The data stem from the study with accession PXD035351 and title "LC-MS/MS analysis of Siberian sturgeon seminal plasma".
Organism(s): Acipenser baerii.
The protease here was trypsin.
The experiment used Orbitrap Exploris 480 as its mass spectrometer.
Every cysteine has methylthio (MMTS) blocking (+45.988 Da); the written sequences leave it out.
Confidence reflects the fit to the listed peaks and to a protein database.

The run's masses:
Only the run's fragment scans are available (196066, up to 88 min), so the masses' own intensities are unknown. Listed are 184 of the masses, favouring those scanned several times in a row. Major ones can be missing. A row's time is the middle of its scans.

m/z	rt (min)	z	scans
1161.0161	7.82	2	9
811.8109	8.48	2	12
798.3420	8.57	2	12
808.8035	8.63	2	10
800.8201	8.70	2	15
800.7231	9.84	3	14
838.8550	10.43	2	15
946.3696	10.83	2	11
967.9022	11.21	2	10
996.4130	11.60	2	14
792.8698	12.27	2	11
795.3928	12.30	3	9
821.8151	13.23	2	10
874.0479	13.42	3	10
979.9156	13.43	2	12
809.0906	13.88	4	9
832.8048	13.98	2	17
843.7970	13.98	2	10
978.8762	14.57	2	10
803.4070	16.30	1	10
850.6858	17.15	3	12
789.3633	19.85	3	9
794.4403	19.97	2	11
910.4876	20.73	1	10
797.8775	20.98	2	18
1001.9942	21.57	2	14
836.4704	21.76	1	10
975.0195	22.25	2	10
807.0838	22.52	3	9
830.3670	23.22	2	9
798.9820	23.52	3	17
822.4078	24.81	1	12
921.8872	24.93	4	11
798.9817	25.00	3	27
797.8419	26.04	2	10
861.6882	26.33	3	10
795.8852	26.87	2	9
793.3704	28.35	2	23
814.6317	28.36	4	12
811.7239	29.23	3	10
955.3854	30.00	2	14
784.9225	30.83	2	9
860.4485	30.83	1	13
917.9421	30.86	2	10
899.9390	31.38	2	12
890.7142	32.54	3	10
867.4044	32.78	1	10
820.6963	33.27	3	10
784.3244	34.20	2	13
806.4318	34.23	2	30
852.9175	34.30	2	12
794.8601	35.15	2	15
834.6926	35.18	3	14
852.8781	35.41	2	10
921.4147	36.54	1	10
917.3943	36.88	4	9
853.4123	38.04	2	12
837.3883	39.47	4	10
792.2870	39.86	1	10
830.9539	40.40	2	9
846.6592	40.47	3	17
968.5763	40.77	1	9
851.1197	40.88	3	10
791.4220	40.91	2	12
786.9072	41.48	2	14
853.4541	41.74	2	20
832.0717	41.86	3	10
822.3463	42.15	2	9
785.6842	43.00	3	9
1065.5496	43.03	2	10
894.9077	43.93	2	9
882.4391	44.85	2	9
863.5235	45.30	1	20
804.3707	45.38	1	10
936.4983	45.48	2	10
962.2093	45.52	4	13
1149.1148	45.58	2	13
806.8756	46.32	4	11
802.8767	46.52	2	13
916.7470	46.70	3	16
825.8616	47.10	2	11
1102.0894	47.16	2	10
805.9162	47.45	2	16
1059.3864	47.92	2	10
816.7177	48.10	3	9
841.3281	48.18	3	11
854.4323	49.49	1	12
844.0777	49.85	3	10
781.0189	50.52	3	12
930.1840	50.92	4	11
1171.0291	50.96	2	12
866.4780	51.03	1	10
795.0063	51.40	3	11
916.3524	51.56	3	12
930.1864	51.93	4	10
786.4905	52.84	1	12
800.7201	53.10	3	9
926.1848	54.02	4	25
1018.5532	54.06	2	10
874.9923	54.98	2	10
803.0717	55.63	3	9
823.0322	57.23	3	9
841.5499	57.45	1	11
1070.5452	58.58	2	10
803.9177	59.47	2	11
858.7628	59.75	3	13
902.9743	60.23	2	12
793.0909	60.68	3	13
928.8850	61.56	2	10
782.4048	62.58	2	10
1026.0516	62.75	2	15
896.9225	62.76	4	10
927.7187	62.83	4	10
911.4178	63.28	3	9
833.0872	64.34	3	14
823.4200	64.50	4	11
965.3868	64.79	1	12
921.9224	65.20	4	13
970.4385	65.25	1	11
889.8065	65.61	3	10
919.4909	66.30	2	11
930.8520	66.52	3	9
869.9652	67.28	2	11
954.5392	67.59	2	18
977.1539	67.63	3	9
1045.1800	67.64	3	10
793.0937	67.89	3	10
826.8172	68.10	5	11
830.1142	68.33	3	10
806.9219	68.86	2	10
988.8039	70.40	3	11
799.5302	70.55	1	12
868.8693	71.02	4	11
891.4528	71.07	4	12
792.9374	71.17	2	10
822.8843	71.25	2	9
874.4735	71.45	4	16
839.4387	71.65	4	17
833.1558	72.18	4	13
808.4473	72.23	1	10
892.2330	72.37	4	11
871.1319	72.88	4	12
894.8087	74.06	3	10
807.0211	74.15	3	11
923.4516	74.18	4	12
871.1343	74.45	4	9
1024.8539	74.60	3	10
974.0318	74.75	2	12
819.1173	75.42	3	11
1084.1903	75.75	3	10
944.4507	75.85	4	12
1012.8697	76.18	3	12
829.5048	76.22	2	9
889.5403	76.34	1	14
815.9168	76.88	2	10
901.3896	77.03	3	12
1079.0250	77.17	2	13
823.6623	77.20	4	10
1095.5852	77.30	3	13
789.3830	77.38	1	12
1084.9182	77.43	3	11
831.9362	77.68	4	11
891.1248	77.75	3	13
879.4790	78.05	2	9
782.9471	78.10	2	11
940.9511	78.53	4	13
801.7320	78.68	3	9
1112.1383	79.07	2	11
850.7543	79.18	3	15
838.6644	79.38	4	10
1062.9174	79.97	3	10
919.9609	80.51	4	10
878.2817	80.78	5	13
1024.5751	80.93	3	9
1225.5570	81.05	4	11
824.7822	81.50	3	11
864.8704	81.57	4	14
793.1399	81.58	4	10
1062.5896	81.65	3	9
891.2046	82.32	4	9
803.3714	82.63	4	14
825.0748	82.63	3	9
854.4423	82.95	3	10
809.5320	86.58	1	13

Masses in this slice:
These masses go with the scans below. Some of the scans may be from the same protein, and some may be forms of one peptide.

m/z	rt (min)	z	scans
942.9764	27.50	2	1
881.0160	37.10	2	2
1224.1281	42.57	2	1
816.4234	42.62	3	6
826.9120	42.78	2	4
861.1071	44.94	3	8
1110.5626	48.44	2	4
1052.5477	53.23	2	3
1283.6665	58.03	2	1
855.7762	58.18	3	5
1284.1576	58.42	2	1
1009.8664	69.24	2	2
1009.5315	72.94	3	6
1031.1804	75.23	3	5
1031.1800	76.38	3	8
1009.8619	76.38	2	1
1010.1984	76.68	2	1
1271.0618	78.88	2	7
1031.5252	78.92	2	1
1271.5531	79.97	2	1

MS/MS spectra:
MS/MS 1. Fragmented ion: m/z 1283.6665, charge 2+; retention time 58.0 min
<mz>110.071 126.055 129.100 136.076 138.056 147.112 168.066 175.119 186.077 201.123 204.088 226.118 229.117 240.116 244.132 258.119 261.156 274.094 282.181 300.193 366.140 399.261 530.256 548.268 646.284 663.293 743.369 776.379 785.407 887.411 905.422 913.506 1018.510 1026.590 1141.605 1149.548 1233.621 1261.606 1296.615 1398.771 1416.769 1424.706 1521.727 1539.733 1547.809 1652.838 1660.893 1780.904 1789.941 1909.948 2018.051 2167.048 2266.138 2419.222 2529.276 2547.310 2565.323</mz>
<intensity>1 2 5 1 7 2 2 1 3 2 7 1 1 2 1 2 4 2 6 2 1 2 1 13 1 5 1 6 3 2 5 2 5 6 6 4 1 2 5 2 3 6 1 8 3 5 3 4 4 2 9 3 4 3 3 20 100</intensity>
Peaks accounted for: 147.11 is y1; 201.12 is b2; 229.12 is int(VE); 244.13 is y2-17; 261.16 is y2; 282.18 is b3-18; 300.19 is b3; 399.26 is b4; 530.26 is y5-18; 548.27 is y5; 663.29 is y6; 776.38 is y7; 785.41 is b7; 887.41 is y8-18; 905.42 is y8; 913.51 is b8; 1018.51 is y9; 1026.59 is b9; 1141.61 is b10; 1149.55 is y10; 1296.62 is y11; 1398.77 is b12-18; 1416.77 is b12; 1424.71 is y12; 1521.73 is y13-18; 1539.73 is y13; 1547.81 is b13; 1652.84 is y14; 1660.89 is b14; 1780.90 is y15; 1789.94 is b15; 1909.95 is y16; 2018.05 is b17; 2167.05 is y18; 2266.14 is y19; 2419.22 is b21; 2565.32 is parent
Peptide call: LSVVEQEKIDKFMLELDGTENK as its M+1 isotope (prob. 99%)

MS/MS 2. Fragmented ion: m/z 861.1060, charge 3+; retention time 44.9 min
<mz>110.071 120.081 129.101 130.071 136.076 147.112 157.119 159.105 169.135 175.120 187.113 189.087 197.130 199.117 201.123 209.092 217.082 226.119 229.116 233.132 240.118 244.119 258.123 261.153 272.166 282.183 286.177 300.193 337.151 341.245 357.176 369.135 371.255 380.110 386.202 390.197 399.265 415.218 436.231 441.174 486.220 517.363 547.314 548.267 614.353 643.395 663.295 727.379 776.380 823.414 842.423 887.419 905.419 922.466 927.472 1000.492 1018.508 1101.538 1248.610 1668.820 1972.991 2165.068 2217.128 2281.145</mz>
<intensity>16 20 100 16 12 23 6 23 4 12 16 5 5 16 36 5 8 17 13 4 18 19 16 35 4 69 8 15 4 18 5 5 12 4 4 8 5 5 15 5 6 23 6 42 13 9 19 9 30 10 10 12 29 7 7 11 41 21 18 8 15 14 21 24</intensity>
Peaks accounted for: 120.08 is imm F; 129.10 is y1-18; 147.11 is y1; 201.12 is b2; 229.12 is int(VE); 261.15 is y2; 282.18 is b3-18; 286.18 is int(SVV); 300.19 is b3; 357.18 is int(VEQ); 386.20 is int(QEK); 390.20 is y3; 399.27 is b4; 415.22 is int(SVVE); 486.22 is int(VEQE); 548.27 is y5; 663.30 is y6; 776.38 is y7; 823.41 is y21(3+); 887.42 is y8-18; 905.42 is y8; 1000.49 is y9-18; 1018.51 is y9; 1101.54 is y10-64; 1248.61 is y11-64; 1668.82 is y14; 2165.07 is y18-18
Peptide call: LSVVEQEKIDKFM(ox)LELDGTENK (prob. 99%)

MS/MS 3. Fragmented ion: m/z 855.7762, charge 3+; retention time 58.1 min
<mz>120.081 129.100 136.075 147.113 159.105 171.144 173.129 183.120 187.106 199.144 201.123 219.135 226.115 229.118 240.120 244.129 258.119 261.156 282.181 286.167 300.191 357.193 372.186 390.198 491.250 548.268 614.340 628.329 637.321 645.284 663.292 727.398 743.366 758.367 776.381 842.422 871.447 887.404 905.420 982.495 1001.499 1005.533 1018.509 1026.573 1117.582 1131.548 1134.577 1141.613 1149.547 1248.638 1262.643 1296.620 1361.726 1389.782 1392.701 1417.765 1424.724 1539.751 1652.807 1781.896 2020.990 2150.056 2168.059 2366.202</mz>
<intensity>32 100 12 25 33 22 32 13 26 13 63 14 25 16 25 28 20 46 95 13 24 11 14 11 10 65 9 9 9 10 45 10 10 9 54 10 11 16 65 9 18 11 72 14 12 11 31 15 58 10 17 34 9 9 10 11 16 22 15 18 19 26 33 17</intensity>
Relative to scan 2, the neutral mass is about 15.99 Da lighter. The peaks in common include that scan's y1, y2, y3, y5, y6, y7, y8 and y9. Moved by the same mass: scan 2's y14 to 1652.81.
Peaks accounted for: 120.08 is imm F; 147.11 is y1; 173.13 is a2; 199.14 is int(VV); 201.12 is b2; 229.12 is int(VE); 244.13 is y2-17; 261.16 is y2; 282.18 is b3-18; 300.19 is b3; 372.19 is y3-18; 390.20 is y3; 491.25 is y4; 548.27 is y5; 645.28 is y6-18; 663.29 is y6; 758.37 is y7-18; 776.38 is y7; 887.40 is y8-18; 905.42 is y8; 1018.51 is y9; 1026.57 is b9; 1131.55 is y10-18; 1141.61 is b10; 1149.55 is y10; 1296.62 is y11; 1424.72 is y12; 1539.75 is y13; 1652.81 is y14; 2020.99 is y17-17; 2150.06 is y18-17
Peptide call: LSVVEQEKIDKFMLELDGTENK (prob. 99%)

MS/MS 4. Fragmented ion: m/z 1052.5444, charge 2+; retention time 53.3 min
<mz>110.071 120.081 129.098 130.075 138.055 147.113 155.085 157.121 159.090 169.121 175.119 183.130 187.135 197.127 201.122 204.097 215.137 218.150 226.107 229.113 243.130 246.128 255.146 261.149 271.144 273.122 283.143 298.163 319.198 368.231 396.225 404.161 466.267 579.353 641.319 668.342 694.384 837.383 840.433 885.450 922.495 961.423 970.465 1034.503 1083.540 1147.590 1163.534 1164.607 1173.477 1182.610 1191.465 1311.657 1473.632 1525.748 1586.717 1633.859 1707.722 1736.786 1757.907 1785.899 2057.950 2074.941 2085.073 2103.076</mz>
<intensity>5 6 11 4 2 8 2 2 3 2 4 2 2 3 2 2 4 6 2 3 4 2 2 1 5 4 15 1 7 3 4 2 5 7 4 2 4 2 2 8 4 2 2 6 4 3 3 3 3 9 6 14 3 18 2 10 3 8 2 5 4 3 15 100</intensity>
Peaks accounted for: 120.08 is imm F; 147.11 is y1; 201.12 is y2-17; 215.14 is a2; 218.15 is y2; 243.13 is b2; 319.20 is y3; 466.27 is y4; 579.35 is y5; 641.32 is int(PTVEVD); 694.38 is y6; 885.45 is b8; 922.50 is y8; 1083.54 is b10; 1164.61 is b11-18; 1182.61 is b11; 1311.66 is b12; 1525.75 is b14; 1633.86 is y15; 1757.91 is a16; 1785.90 is b16
Peptide call: EILDSRGNPTVEVDLFTAK (prob. 99%)

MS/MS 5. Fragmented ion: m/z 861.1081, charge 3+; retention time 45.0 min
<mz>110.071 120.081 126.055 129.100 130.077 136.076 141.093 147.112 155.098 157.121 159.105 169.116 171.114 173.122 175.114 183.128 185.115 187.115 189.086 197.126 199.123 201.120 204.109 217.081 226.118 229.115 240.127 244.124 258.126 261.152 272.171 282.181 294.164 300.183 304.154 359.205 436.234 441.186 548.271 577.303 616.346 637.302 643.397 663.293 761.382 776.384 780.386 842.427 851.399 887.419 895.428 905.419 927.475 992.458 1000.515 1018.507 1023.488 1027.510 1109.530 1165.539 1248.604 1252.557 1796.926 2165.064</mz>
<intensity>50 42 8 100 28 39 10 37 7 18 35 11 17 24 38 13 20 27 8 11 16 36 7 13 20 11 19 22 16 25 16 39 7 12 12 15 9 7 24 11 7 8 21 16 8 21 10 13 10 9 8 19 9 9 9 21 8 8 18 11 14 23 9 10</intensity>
Same precursor as scan 2 and at about the same time. Recurring here: scan 2's b2, y1, y2, y5, y6, y7, y8 and y9.
Peaks accounted for: 120.08 is imm F; 147.11 is y1; 201.12 is b2; 261.15 is y2; 282.18 is b3-18; 548.27 is y5; 663.29 is y6; 761.38 is y19(3+); 776.38 is y7; 887.42 is y8-18; 905.42 is y8; 1018.51 is y9; 1027.51 is y17(2+); 1165.54 is y10; 1248.60 is y11-64; 1796.93 is y15; 2165.06 is y18-18
Peptide call: LSVVEQEKIDKFM(ox)LELDGTENK (prob. 99%)

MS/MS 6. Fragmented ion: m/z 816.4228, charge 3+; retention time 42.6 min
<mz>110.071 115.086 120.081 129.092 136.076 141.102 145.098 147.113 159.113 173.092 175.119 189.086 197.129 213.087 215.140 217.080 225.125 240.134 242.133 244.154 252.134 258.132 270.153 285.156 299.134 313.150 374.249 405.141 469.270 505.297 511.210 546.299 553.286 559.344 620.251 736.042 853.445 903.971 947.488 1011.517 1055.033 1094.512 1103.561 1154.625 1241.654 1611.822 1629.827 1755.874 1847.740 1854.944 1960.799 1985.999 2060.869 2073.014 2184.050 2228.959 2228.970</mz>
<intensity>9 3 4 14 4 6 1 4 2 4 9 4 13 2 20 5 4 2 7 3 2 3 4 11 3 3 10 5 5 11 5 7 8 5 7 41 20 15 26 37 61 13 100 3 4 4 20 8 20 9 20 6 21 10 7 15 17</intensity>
Peaks accounted for: 115.09 is a2; 136.08 is imm Y; 175.12 is y1; 189.09 is int(ST); 197.13 is int(VP); 313.15 is int(PSGA); 374.25 is y3; 546.30 is y5; 736.04 is y21(3+); 853.45 is y15(2+); 903.97 is y16(2+); 947.49 is y17(2+); 1011.52 is y19(2+); 1055.03 is y20(2+); 1103.56 is y21(2+); 1154.63 is y10-18
Peptide call: AAVPSGASTGIYEALELRDGDKAR (prob. 90%)

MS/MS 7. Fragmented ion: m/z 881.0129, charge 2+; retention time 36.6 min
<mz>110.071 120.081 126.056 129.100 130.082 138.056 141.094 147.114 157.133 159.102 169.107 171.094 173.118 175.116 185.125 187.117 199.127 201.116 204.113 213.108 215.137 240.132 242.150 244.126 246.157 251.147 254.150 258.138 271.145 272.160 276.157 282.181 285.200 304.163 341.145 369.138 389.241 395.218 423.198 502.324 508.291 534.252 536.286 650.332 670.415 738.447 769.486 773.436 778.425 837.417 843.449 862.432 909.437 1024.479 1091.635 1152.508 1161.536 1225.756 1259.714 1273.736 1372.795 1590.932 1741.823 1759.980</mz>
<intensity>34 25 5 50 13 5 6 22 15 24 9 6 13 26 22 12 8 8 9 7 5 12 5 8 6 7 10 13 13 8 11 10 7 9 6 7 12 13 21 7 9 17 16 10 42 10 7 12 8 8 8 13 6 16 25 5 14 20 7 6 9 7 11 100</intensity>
Peaks accounted for: 110.07 is imm H; 147.11 is y1; 276.16 is y2; 282.18 is int(PAL); 389.24 is y3; 423.20 is b4; 502.32 is y4; 508.29 is a5; 536.29 is b5; 650.33 is b6; 670.42 is y6; 738.45 is y13(2+); 769.49 is y7; 778.43 is b7; 1091.64 is b10; 1225.76 is y11; 1259.71 is b12; 1372.80 is b13; 1590.93 is y14
Peptide call: AVDHINKTIVPALLEK (prob. 99%)

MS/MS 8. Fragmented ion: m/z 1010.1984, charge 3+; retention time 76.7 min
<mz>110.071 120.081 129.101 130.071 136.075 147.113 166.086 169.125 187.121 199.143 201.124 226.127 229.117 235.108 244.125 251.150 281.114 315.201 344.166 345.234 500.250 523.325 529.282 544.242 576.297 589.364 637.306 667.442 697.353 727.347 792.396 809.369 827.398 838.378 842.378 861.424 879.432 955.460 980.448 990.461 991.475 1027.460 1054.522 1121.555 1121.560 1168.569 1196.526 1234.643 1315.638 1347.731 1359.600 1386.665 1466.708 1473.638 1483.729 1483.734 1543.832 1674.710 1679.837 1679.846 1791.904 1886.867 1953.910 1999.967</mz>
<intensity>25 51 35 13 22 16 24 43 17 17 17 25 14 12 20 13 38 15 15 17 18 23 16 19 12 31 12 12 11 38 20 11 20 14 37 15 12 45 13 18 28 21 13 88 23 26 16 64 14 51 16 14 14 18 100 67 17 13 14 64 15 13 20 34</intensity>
Peaks accounted for: 110.07 is imm H; 120.08 is imm F; 129.10 is y1-18; 147.11 is y1; 201.12 is int(DL-28); 229.12 is int(DL); 251.15 is b2; 727.35 is y8; 792.40 is b8; 842.38 is y9; 955.46 is y10; 1054.52 is y11; 1168.57 is y12; 1234.64 is b12; 1315.64 is y13; 1347.73 is b13; 1386.67 is y14; 1466.71 is y15-17; 1483.73 is y15; 1679.85 is y17
Peptide call: HIADLAGNTELVLPVPAFNVIN(deam)GGSHAGNK as its M+2 isotope (prob. 70%)

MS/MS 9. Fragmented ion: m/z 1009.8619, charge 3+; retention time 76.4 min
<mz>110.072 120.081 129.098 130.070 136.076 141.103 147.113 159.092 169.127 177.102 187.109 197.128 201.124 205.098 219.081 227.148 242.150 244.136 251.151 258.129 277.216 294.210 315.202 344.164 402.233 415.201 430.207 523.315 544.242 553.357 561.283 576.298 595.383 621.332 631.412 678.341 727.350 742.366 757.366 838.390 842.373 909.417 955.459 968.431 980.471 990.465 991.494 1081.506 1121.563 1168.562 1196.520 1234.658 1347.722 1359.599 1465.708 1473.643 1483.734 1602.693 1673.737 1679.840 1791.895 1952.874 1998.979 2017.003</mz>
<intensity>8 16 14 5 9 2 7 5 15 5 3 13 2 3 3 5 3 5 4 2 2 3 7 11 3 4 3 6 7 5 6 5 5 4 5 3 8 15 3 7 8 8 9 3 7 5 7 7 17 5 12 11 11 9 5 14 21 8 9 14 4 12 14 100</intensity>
Peaks accounted for: 110.07 is imm H; 120.08 is imm F; 147.11 is y1; 242.15 is int(LAG); 251.15 is b2; 430.21 is int(PAFN); 621.33 is b6; 727.35 is y8; 742.37 is y15(2+); 842.37 is y9; 955.46 is y10; 1168.56 is y12; 1234.66 is b12; 1347.72 is b13; 1465.71 is y15-18; 1483.73 is y15; 1679.84 is y17
Peptide call: HIADLAGNTELVLPVPAFNVIN(deam)GGSHAGNK as its M+1 isotope (prob. 90%)

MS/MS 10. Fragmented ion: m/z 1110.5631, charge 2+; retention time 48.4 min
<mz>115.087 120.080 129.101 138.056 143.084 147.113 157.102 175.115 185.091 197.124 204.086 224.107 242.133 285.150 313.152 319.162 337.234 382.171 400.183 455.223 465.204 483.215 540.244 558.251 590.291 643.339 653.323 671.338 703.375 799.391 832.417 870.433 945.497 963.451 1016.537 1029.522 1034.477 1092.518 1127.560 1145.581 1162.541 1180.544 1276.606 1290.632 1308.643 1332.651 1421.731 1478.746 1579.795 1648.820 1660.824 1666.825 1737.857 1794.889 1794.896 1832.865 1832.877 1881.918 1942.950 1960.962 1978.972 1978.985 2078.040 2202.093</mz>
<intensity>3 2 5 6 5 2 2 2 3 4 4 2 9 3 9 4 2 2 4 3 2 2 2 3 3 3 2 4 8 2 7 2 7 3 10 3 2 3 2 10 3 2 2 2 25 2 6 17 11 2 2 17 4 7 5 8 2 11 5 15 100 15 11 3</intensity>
Peaks accounted for: 115.09 is a2; 129.10 is y1-18; 143.08 is b2; 147.11 is y1; 185.09 is int(PS); 313.15 is int(PSGA); 319.16 is y3; 400.18 is int(PSGAS); 590.29 is y5; 703.38 is y6; 799.39 is b10; 832.42 is y7; 945.50 is y8; 1016.54 is y9; 1127.56 is y10-18; 1145.58 is y10; 1290.63 is y11-18; 1308.64 is y11; 1421.73 is y12; 1478.75 is y13; 1579.80 is y14; 1648.82 is y15-18; 1666.83 is y15; 1737.86 is y16; 1794.89 is y17; 1881.92 is y18; 1960.96 is y19-18; 1978.97 is y19; 2078.04 is y20
Peptide call: AAVPSGASTGIYEALELRDGDK (prob. 99%)

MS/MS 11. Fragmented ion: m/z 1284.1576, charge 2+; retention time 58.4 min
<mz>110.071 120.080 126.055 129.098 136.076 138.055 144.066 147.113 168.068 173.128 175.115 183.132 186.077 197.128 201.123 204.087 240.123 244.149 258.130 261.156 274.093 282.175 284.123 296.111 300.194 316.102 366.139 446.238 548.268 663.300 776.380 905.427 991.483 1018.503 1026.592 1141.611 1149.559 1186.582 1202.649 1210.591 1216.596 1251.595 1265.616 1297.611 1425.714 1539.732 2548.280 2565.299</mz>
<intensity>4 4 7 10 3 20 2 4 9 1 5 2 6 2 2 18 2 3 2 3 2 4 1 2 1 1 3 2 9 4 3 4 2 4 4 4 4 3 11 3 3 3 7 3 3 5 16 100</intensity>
Peaks accounted for: 120.08 is imm F; 147.11 is y1; 173.13 is a2; 201.12 is b2; 261.16 is y2; 300.19 is b3; 548.27 is y5; 663.30 is y6; 776.38 is y7; 1026.59 is b9; 1141.61 is b10
Peptide call: LSVVEQEKIDKFM(ox)LDLDGTENK (prob. 90%)

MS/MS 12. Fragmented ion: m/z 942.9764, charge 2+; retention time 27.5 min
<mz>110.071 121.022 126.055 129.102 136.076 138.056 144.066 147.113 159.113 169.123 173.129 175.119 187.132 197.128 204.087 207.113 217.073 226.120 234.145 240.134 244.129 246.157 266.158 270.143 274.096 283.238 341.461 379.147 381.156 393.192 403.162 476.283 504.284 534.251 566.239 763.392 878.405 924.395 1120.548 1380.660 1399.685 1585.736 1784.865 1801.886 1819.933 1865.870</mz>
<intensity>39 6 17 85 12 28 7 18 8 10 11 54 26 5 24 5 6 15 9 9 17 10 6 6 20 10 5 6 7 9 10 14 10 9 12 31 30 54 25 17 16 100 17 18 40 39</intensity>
Peaks accounted for: 129.10 is y1-18; 147.11 is y1; 234.15 is y2; 476.28 is y4; 504.28 is b4; 763.39 is y7; 1120.55 is y10; 1380.66 is y12
Peptide call: IDKFM(ox)LELDGTENKSK as its M+1 isotope (prob. 90%)

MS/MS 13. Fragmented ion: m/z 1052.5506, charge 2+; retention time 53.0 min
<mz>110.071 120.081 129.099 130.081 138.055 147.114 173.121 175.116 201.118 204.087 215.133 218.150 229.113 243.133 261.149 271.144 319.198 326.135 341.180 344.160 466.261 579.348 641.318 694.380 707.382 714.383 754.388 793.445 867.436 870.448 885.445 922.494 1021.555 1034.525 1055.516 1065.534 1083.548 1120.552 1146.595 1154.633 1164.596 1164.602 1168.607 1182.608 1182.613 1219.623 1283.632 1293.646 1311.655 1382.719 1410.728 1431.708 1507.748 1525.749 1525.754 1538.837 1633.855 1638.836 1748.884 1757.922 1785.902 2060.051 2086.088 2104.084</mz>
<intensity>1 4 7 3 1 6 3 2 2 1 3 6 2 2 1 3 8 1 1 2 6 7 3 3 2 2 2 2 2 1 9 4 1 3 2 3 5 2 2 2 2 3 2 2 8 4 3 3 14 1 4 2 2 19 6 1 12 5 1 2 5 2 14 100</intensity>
Same precursor as scan 4 and at about the same time. Shared peaks include scan 4's y1, y2, y3, y4, y5, y6, y8 and y15.
Peaks accounted for: 120.08 is imm F; 147.11 is y1; 218.15 is y2; 243.13 is b2; 319.20 is y3; 466.26 is y4; 579.35 is y5; 641.32 is int(PTVEVD); 694.38 is y6; 714.38 is b6; 793.45 is y7; 867.44 is b8-18; 885.45 is b8; 922.49 is y8; 1021.56 is y9; 1065.53 is b10-18; 1083.55 is b10; 1164.60 is b11-18; 1182.61 is b11; 1293.65 is b12-18; 1311.66 is b12; 1410.73 is b13; 1507.75 is b14-18; 1525.75 is b14; 1633.86 is y15; 1638.84 is b15; 1748.88 is y16; 1785.90 is b16; 2104.08 is parent
Peptide call: EILDSRGNPTVEVDLFTAK (prob. 99%)

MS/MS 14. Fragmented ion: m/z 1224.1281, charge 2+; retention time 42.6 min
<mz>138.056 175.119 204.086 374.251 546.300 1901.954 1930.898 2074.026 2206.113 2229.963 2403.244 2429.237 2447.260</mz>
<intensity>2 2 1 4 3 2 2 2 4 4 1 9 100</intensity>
Same neutral mass as scan 6, in a different charge state and at about the same time. Shared peaks include scan 6's y1, y3 and y5.
Peaks accounted for: 175.12 is y1; 374.25 is y3; 546.30 is y5; 1901.95 is b19; 2074.03 is b21; 2206.11 is y21; 2447.26 is parent
Peptide call: AAVPSGASTGIYEALELRDGDKAR (prob. 60%)

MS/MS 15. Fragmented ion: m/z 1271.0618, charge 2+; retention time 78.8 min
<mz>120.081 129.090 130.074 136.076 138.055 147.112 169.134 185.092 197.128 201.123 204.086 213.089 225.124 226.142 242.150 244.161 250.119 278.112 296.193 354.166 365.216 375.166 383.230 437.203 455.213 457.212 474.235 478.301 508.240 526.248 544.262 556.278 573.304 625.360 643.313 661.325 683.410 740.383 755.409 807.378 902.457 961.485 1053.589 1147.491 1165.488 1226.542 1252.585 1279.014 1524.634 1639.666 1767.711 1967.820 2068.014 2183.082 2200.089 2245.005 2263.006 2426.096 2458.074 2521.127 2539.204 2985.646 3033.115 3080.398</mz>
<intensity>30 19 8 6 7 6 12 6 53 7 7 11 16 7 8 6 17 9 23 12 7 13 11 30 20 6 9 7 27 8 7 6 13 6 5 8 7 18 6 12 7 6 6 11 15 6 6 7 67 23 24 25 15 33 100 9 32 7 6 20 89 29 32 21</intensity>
Peaks accounted for: 120.08 is imm F; 136.08 is imm Y; 147.11 is y1; 457.21 is b4-18; 474.24 is y4-17; 556.28 is b5-18; 643.31 is b6-18; 661.33 is b6; 1147.49 is y9-17; 1767.71 is y14; 1967.82 is y16; 2245.01 is y19-18; 2263.01 is y19; 2426.10 is y20
Peptide call: DYPVVSIEDPFDQDDWEAWSK (prob. 80%)

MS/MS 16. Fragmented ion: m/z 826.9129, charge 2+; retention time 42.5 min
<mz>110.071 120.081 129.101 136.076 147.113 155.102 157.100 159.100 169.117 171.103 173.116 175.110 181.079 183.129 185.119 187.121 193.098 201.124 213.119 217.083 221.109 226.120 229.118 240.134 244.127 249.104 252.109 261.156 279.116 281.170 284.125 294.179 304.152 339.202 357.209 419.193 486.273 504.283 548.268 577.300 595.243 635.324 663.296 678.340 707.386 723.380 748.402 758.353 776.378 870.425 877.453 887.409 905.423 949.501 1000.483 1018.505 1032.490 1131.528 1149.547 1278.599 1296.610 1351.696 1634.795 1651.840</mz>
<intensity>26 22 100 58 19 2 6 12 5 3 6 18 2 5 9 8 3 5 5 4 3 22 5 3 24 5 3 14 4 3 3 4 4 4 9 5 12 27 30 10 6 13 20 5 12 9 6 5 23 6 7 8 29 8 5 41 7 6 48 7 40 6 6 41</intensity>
Compared with scan 3, the neutral mass is about 912.50 Da lighter. Shared peaks include scan 3's y2, y5, y6, y7, y8, y9, y10 and y11. Shifted by that mass: scan 3's b10 to 229.12 (b2 here).
Peaks accounted for: 120.08 is imm F; 129.10 is y1-18; 147.11 is y1; 201.12 is a2; 229.12 is b2; 244.13 is y2-17; 261.16 is y2; 279.12 is int(FM); 339.20 is b3-18; 357.21 is b3; 486.27 is b4-18; 504.28 is b4; 548.27 is y5; 635.32 is b5; 663.30 is y6; 748.40 is b6; 776.38 is y7; 877.45 is b7; 887.41 is y8-18; 905.42 is y8; 1000.48 is y9-18; 1018.51 is y9; 1131.53 is y10-18; 1149.55 is y10; 1278.60 is y11-18; 1296.61 is y11
Peptide call: IDKFMLELDGTENK (prob. 99%)

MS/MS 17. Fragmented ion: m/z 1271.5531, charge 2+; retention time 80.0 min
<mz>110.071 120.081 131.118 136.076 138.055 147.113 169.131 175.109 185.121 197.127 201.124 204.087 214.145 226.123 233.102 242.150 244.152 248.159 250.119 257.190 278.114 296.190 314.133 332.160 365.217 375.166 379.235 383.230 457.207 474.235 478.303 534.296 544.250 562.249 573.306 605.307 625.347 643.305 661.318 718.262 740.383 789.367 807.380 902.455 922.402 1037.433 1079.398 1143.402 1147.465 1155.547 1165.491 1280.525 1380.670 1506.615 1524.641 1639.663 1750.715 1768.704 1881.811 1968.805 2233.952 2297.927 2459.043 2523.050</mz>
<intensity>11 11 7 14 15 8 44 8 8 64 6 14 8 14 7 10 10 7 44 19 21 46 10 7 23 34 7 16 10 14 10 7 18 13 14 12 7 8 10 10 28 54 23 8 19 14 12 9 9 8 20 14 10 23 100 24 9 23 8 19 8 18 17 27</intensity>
Peaks accounted for: no ion series assigned
Peptide call: no peptide assigned

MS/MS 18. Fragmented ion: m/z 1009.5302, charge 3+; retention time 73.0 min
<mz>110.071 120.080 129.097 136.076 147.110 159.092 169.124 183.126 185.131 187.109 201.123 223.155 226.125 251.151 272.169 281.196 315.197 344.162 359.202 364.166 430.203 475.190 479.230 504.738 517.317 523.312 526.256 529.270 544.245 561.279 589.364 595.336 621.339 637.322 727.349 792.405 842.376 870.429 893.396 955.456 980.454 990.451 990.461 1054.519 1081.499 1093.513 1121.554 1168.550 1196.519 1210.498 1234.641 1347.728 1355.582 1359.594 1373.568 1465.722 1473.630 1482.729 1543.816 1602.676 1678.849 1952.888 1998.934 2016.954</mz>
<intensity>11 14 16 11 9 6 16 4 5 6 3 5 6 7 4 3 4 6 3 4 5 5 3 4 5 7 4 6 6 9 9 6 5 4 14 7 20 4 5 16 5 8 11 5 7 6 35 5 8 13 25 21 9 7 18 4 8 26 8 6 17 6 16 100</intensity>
Peaks accounted for: 110.07 is imm H; 120.08 is imm F; 223.16 is a2; 251.15 is b2; 621.34 is b6; 727.35 is y8; 792.41 is b8; 842.38 is y9; 955.46 is y10; 1054.52 is y11; 1168.55 is y12; 1234.64 is b12; 1347.73 is b13; 1465.72 is y15-18
Peptide call: HIADLAGNTELVLPVPAFNVIN(deam)GGSHAGNK (prob. 85%)

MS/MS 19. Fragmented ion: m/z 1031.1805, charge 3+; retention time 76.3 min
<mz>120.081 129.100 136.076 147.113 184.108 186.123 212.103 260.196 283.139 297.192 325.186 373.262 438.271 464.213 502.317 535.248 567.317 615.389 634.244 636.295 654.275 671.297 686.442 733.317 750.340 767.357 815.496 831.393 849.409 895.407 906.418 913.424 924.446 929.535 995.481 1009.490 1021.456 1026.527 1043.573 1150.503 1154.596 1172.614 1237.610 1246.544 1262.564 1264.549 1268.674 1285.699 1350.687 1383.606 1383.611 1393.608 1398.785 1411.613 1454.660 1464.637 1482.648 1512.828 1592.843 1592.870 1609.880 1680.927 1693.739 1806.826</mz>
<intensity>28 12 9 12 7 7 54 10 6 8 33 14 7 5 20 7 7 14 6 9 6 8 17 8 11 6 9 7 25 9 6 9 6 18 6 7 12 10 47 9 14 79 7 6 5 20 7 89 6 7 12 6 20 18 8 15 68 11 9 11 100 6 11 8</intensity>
Peaks accounted for: 120.08 is imm F; 136.08 is imm Y; 147.11 is y1; 184.11 is int(PN-28); 186.12 is int(GK); 212.10 is int(PN); 260.20 is y2; 283.14 is int(APN); 325.19 is int(PNI); 438.27 is int(PNIL); 464.21 is b4; 502.32 is y4; 535.25 is b5; 567.32 is int(PNILE); 636.30 is b6; 686.44 is y6; 733.32 is b7-17; 750.34 is b7; 815.50 is y7; 831.39 is b8-18; 849.41 is b8; 895.41 is b18-17(2+); 929.54 is y8; 1021.46 is b10; 1043.57 is y9; 1150.50 is b11; 1154.60 is y10-18; 1172.61 is y10; 1246.54 is b13-18; 1264.55 is b13; 1268.67 is y11-17; 1285.70 is y11; 1383.61 is a14; 1393.61 is b14-18; 1398.79 is y12; 1411.61 is b14; 1454.66 is a15; 1464.64 is b15-18; 1482.65 is b15; 1512.83 is y13; 1592.84 is y14-17; 1609.88 is y14; 1680.93 is y15; 1693.74 is b17; 1806.83 is b18
Peptide call: YGKDATNVGDEGGFAPNILENNEALELLK (prob. 90%)

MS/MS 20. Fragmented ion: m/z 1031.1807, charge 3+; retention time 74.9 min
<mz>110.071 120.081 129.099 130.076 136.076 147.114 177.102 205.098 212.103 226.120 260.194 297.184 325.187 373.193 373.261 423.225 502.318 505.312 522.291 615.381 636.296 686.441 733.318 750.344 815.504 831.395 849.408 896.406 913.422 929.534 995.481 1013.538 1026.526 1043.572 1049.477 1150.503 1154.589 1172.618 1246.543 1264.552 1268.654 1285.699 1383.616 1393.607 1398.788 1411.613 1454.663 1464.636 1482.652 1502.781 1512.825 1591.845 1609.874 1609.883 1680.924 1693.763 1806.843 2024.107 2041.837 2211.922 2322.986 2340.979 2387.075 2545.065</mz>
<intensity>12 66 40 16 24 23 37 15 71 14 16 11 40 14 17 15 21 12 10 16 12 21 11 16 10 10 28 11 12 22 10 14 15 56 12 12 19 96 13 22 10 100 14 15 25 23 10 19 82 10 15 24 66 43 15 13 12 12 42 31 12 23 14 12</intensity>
The same precursor as scan 19. The peaks in common include that scan's y8, y9, y10, y11, y12, y13, y14 and y15.
Peaks accounted for: 120.08 is imm F; 136.08 is imm Y; 147.11 is y1; 177.10 is int(GF-28); 205.10 is int(GF); 212.10 is int(PN); 260.19 is y2; 325.19 is int(PNI); 502.32 is y4; 522.29 is y9(2+); 636.30 is b6; 686.44 is y6; 733.32 is b7-17; 750.34 is b7; 831.40 is b8-18; 849.41 is b8; 929.53 is y8; 1043.57 is y9; 1150.50 is b11; 1154.59 is y10-18; 1172.62 is y10; 1246.54 is b13-18; 1264.55 is b13; 1268.65 is y11-17; 1285.70 is y11; 1383.62 is a14; 1393.61 is b14-18; 1398.79 is y12; 1411.61 is b14; 1454.66 is a15; 1464.64 is b15-18; 1482.65 is b15; 1512.83 is y13; 1591.85 is y14-18; 1609.88 is y14; 1680.92 is y15; 1693.76 is b17; 1806.84 is b18
Peptide call: YGKDATNVGDEGGFAPNILENNEALELLK (prob. 90%)

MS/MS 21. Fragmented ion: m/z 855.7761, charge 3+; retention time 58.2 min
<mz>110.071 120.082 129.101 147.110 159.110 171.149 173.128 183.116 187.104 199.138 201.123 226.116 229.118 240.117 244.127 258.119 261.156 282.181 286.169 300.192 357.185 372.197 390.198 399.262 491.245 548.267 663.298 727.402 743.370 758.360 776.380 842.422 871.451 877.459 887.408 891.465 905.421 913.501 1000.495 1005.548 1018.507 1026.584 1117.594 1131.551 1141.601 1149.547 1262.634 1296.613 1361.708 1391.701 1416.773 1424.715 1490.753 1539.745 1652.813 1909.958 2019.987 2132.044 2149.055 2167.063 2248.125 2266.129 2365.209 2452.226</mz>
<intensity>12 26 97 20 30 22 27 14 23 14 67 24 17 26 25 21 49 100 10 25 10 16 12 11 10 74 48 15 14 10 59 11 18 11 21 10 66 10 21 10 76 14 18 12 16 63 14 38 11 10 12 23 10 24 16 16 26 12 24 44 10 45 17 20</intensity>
The same precursor as scan 3 and at about the same time. The peaks in common include that scan's y7, y8, y9, y10, y11, y12, y13 and y14.
Peaks accounted for: 120.08 is imm F; 129.10 is y1-18; 147.11 is y1; 173.13 is a2; 201.12 is b2; 229.12 is int(VE); 244.13 is y2-17; 261.16 is y2; 282.18 is b3-18; 300.19 is b3; 390.20 is y3; 399.26 is b4; 491.25 is y4; 548.27 is y5; 663.30 is y6; 776.38 is y7; 887.41 is y8-18; 905.42 is y8; 913.50 is b8; 1000.50 is y9-18; 1018.51 is y9; 1026.58 is b9; 1141.60 is b10; 1149.55 is y10; 1296.61 is y11; 1416.77 is b12; 1424.72 is y12; 1539.75 is y13; 1652.81 is y14; 1909.96 is y16; 2149.06 is y18-18; 2167.06 is y18; 2248.13 is y19-18; 2266.13 is y19; 2365.21 is y20; 2452.23 is y21
Peptide call: LSVVEQEKIDKFMLELDGTENK (prob. 99%)

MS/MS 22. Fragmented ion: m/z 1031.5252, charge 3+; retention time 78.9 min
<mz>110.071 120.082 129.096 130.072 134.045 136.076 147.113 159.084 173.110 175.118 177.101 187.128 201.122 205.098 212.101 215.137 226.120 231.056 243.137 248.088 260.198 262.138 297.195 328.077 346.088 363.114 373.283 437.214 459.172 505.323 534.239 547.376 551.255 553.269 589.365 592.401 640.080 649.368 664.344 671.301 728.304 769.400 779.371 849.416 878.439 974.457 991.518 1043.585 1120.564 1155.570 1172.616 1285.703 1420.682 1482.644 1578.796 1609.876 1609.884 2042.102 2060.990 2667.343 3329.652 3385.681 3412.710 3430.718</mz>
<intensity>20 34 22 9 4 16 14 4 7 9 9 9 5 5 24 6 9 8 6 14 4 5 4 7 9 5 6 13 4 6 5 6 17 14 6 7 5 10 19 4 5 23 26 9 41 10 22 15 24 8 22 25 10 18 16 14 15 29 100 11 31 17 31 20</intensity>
Peaks accounted for: 120.08 is imm F; 136.08 is imm Y; 147.11 is y1; 260.20 is y2; 373.28 is y3; 849.42 is b8; 1043.59 is y9; 1172.62 is y10; 1285.70 is y11; 1609.88 is y14
Peptide call: YGKDATNVGDKGGFAPNILENNEALELLK as its M+2 isotope (prob. 80%); or YGKDATN(deam)VGDKGGFAPNILENNEALELLK as its M+1 isotope (prob. 5%)

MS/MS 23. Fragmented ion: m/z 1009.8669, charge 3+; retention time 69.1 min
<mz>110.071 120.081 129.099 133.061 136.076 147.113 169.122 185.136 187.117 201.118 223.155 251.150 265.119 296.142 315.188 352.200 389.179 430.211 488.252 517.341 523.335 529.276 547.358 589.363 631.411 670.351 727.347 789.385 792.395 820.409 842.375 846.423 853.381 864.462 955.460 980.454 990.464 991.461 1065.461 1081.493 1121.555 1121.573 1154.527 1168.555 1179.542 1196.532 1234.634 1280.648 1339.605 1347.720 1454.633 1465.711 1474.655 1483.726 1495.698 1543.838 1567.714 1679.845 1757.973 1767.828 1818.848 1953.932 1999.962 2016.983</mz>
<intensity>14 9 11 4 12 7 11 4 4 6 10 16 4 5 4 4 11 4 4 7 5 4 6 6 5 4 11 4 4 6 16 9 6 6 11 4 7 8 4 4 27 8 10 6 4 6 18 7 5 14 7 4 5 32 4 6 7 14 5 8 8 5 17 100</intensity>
Peaks accounted for: 110.07 is imm H; 120.08 is imm F; 147.11 is y1; 223.16 is a2; 251.15 is b2; 430.21 is int(PAFN); 529.28 is int(PAFNV); 727.35 is y8; 792.40 is b8; 842.38 is y9; 955.46 is y10; 1168.56 is y12; 1234.63 is b12; 1347.72 is b13; 1465.71 is y15-18; 1483.73 is y15; 1543.84 is b15; 1679.85 is y17
Peptide call: HIADLAGNTELVLPVPAFNVIN(deam)GGSHAGNK as its M+1 isotope (prob. 90%)

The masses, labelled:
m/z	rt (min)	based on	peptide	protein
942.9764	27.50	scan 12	IDKFM(ox)LELDGTENKSK as its M+1 isotope	ENO3
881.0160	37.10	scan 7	AVDHINKTIVPALLEK	ENO3 (or a close relative)
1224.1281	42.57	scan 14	AAVPSGASTGIYEALELRDGDKAR (uncertain)	ENO3, if the peptide is right
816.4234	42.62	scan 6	AAVPSGASTGIYEALELRDGDKAR	ENO3
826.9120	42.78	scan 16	IDKFMLELDGTENK	ENO3
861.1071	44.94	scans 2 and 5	LSVVEQEKIDKFM(ox)LELDGTENK	ENO3
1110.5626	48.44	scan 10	AAVPSGASTGIYEALELRDGDK	ENO3
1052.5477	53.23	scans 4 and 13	EILDSRGNPTVEVDLFTAK	ENO3
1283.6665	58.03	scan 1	LSVVEQEKIDKFMLELDGTENK as its M+1 isotope	ENO3
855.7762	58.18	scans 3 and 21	LSVVEQEKIDKFMLELDGTENK	ENO3
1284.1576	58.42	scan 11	LSVVEQEKIDKFM(ox)LDLDGTENK	a variant or close relative of ENO3
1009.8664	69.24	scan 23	HIADLAGNTELVLPVPAFNVIN(deam)GGSHAGNK as its M+1 isotope	a variant or close relative of ENO3
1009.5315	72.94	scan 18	HIADLAGNTELVLPVPAFNVIN(deam)GGSHAGNK	a variant or close relative of ENO3
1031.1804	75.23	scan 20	YGKDATNVGDEGGFAPNILENNEALELLK	ENO3
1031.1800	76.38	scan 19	YGKDATNVGDEGGFAPNILENNEALELLK	ENO3
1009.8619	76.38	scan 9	HIADLAGNTELVLPVPAFNVIN(deam)GGSHAGNK as its M+1 isotope	a variant or close relative of ENO3
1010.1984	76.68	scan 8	HIADLAGNTELVLPVPAFNVIN(deam)GGSHAGNK as its M+2 isotope (uncertain)	a variant or close relative of ENO3, if the peptide is right
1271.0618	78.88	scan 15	DYPVVSIEDPFDQDDWEAWSK (uncertain)	a variant or close relative of ENO3, if the peptide is right
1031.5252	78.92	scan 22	YGKDATNVGDKGGFAPNILENNEALELLK as its M+2 isotope (uncertain)	a variant or close relative of ENO3
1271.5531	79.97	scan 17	unassigned	-

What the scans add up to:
- Scans 1, 2, 3, 4, 5, 6, 7, 9, 10, 11, 12, 13, 16, 18, 19, 20, 21, 22 and 23: 11 peptides of phosphopyruvate hydratase (ENO3, A0AAD8CMU5, Acipenser oxyrinchus) or of its close relatives. Scans 8, 14 and 15 may belong here too.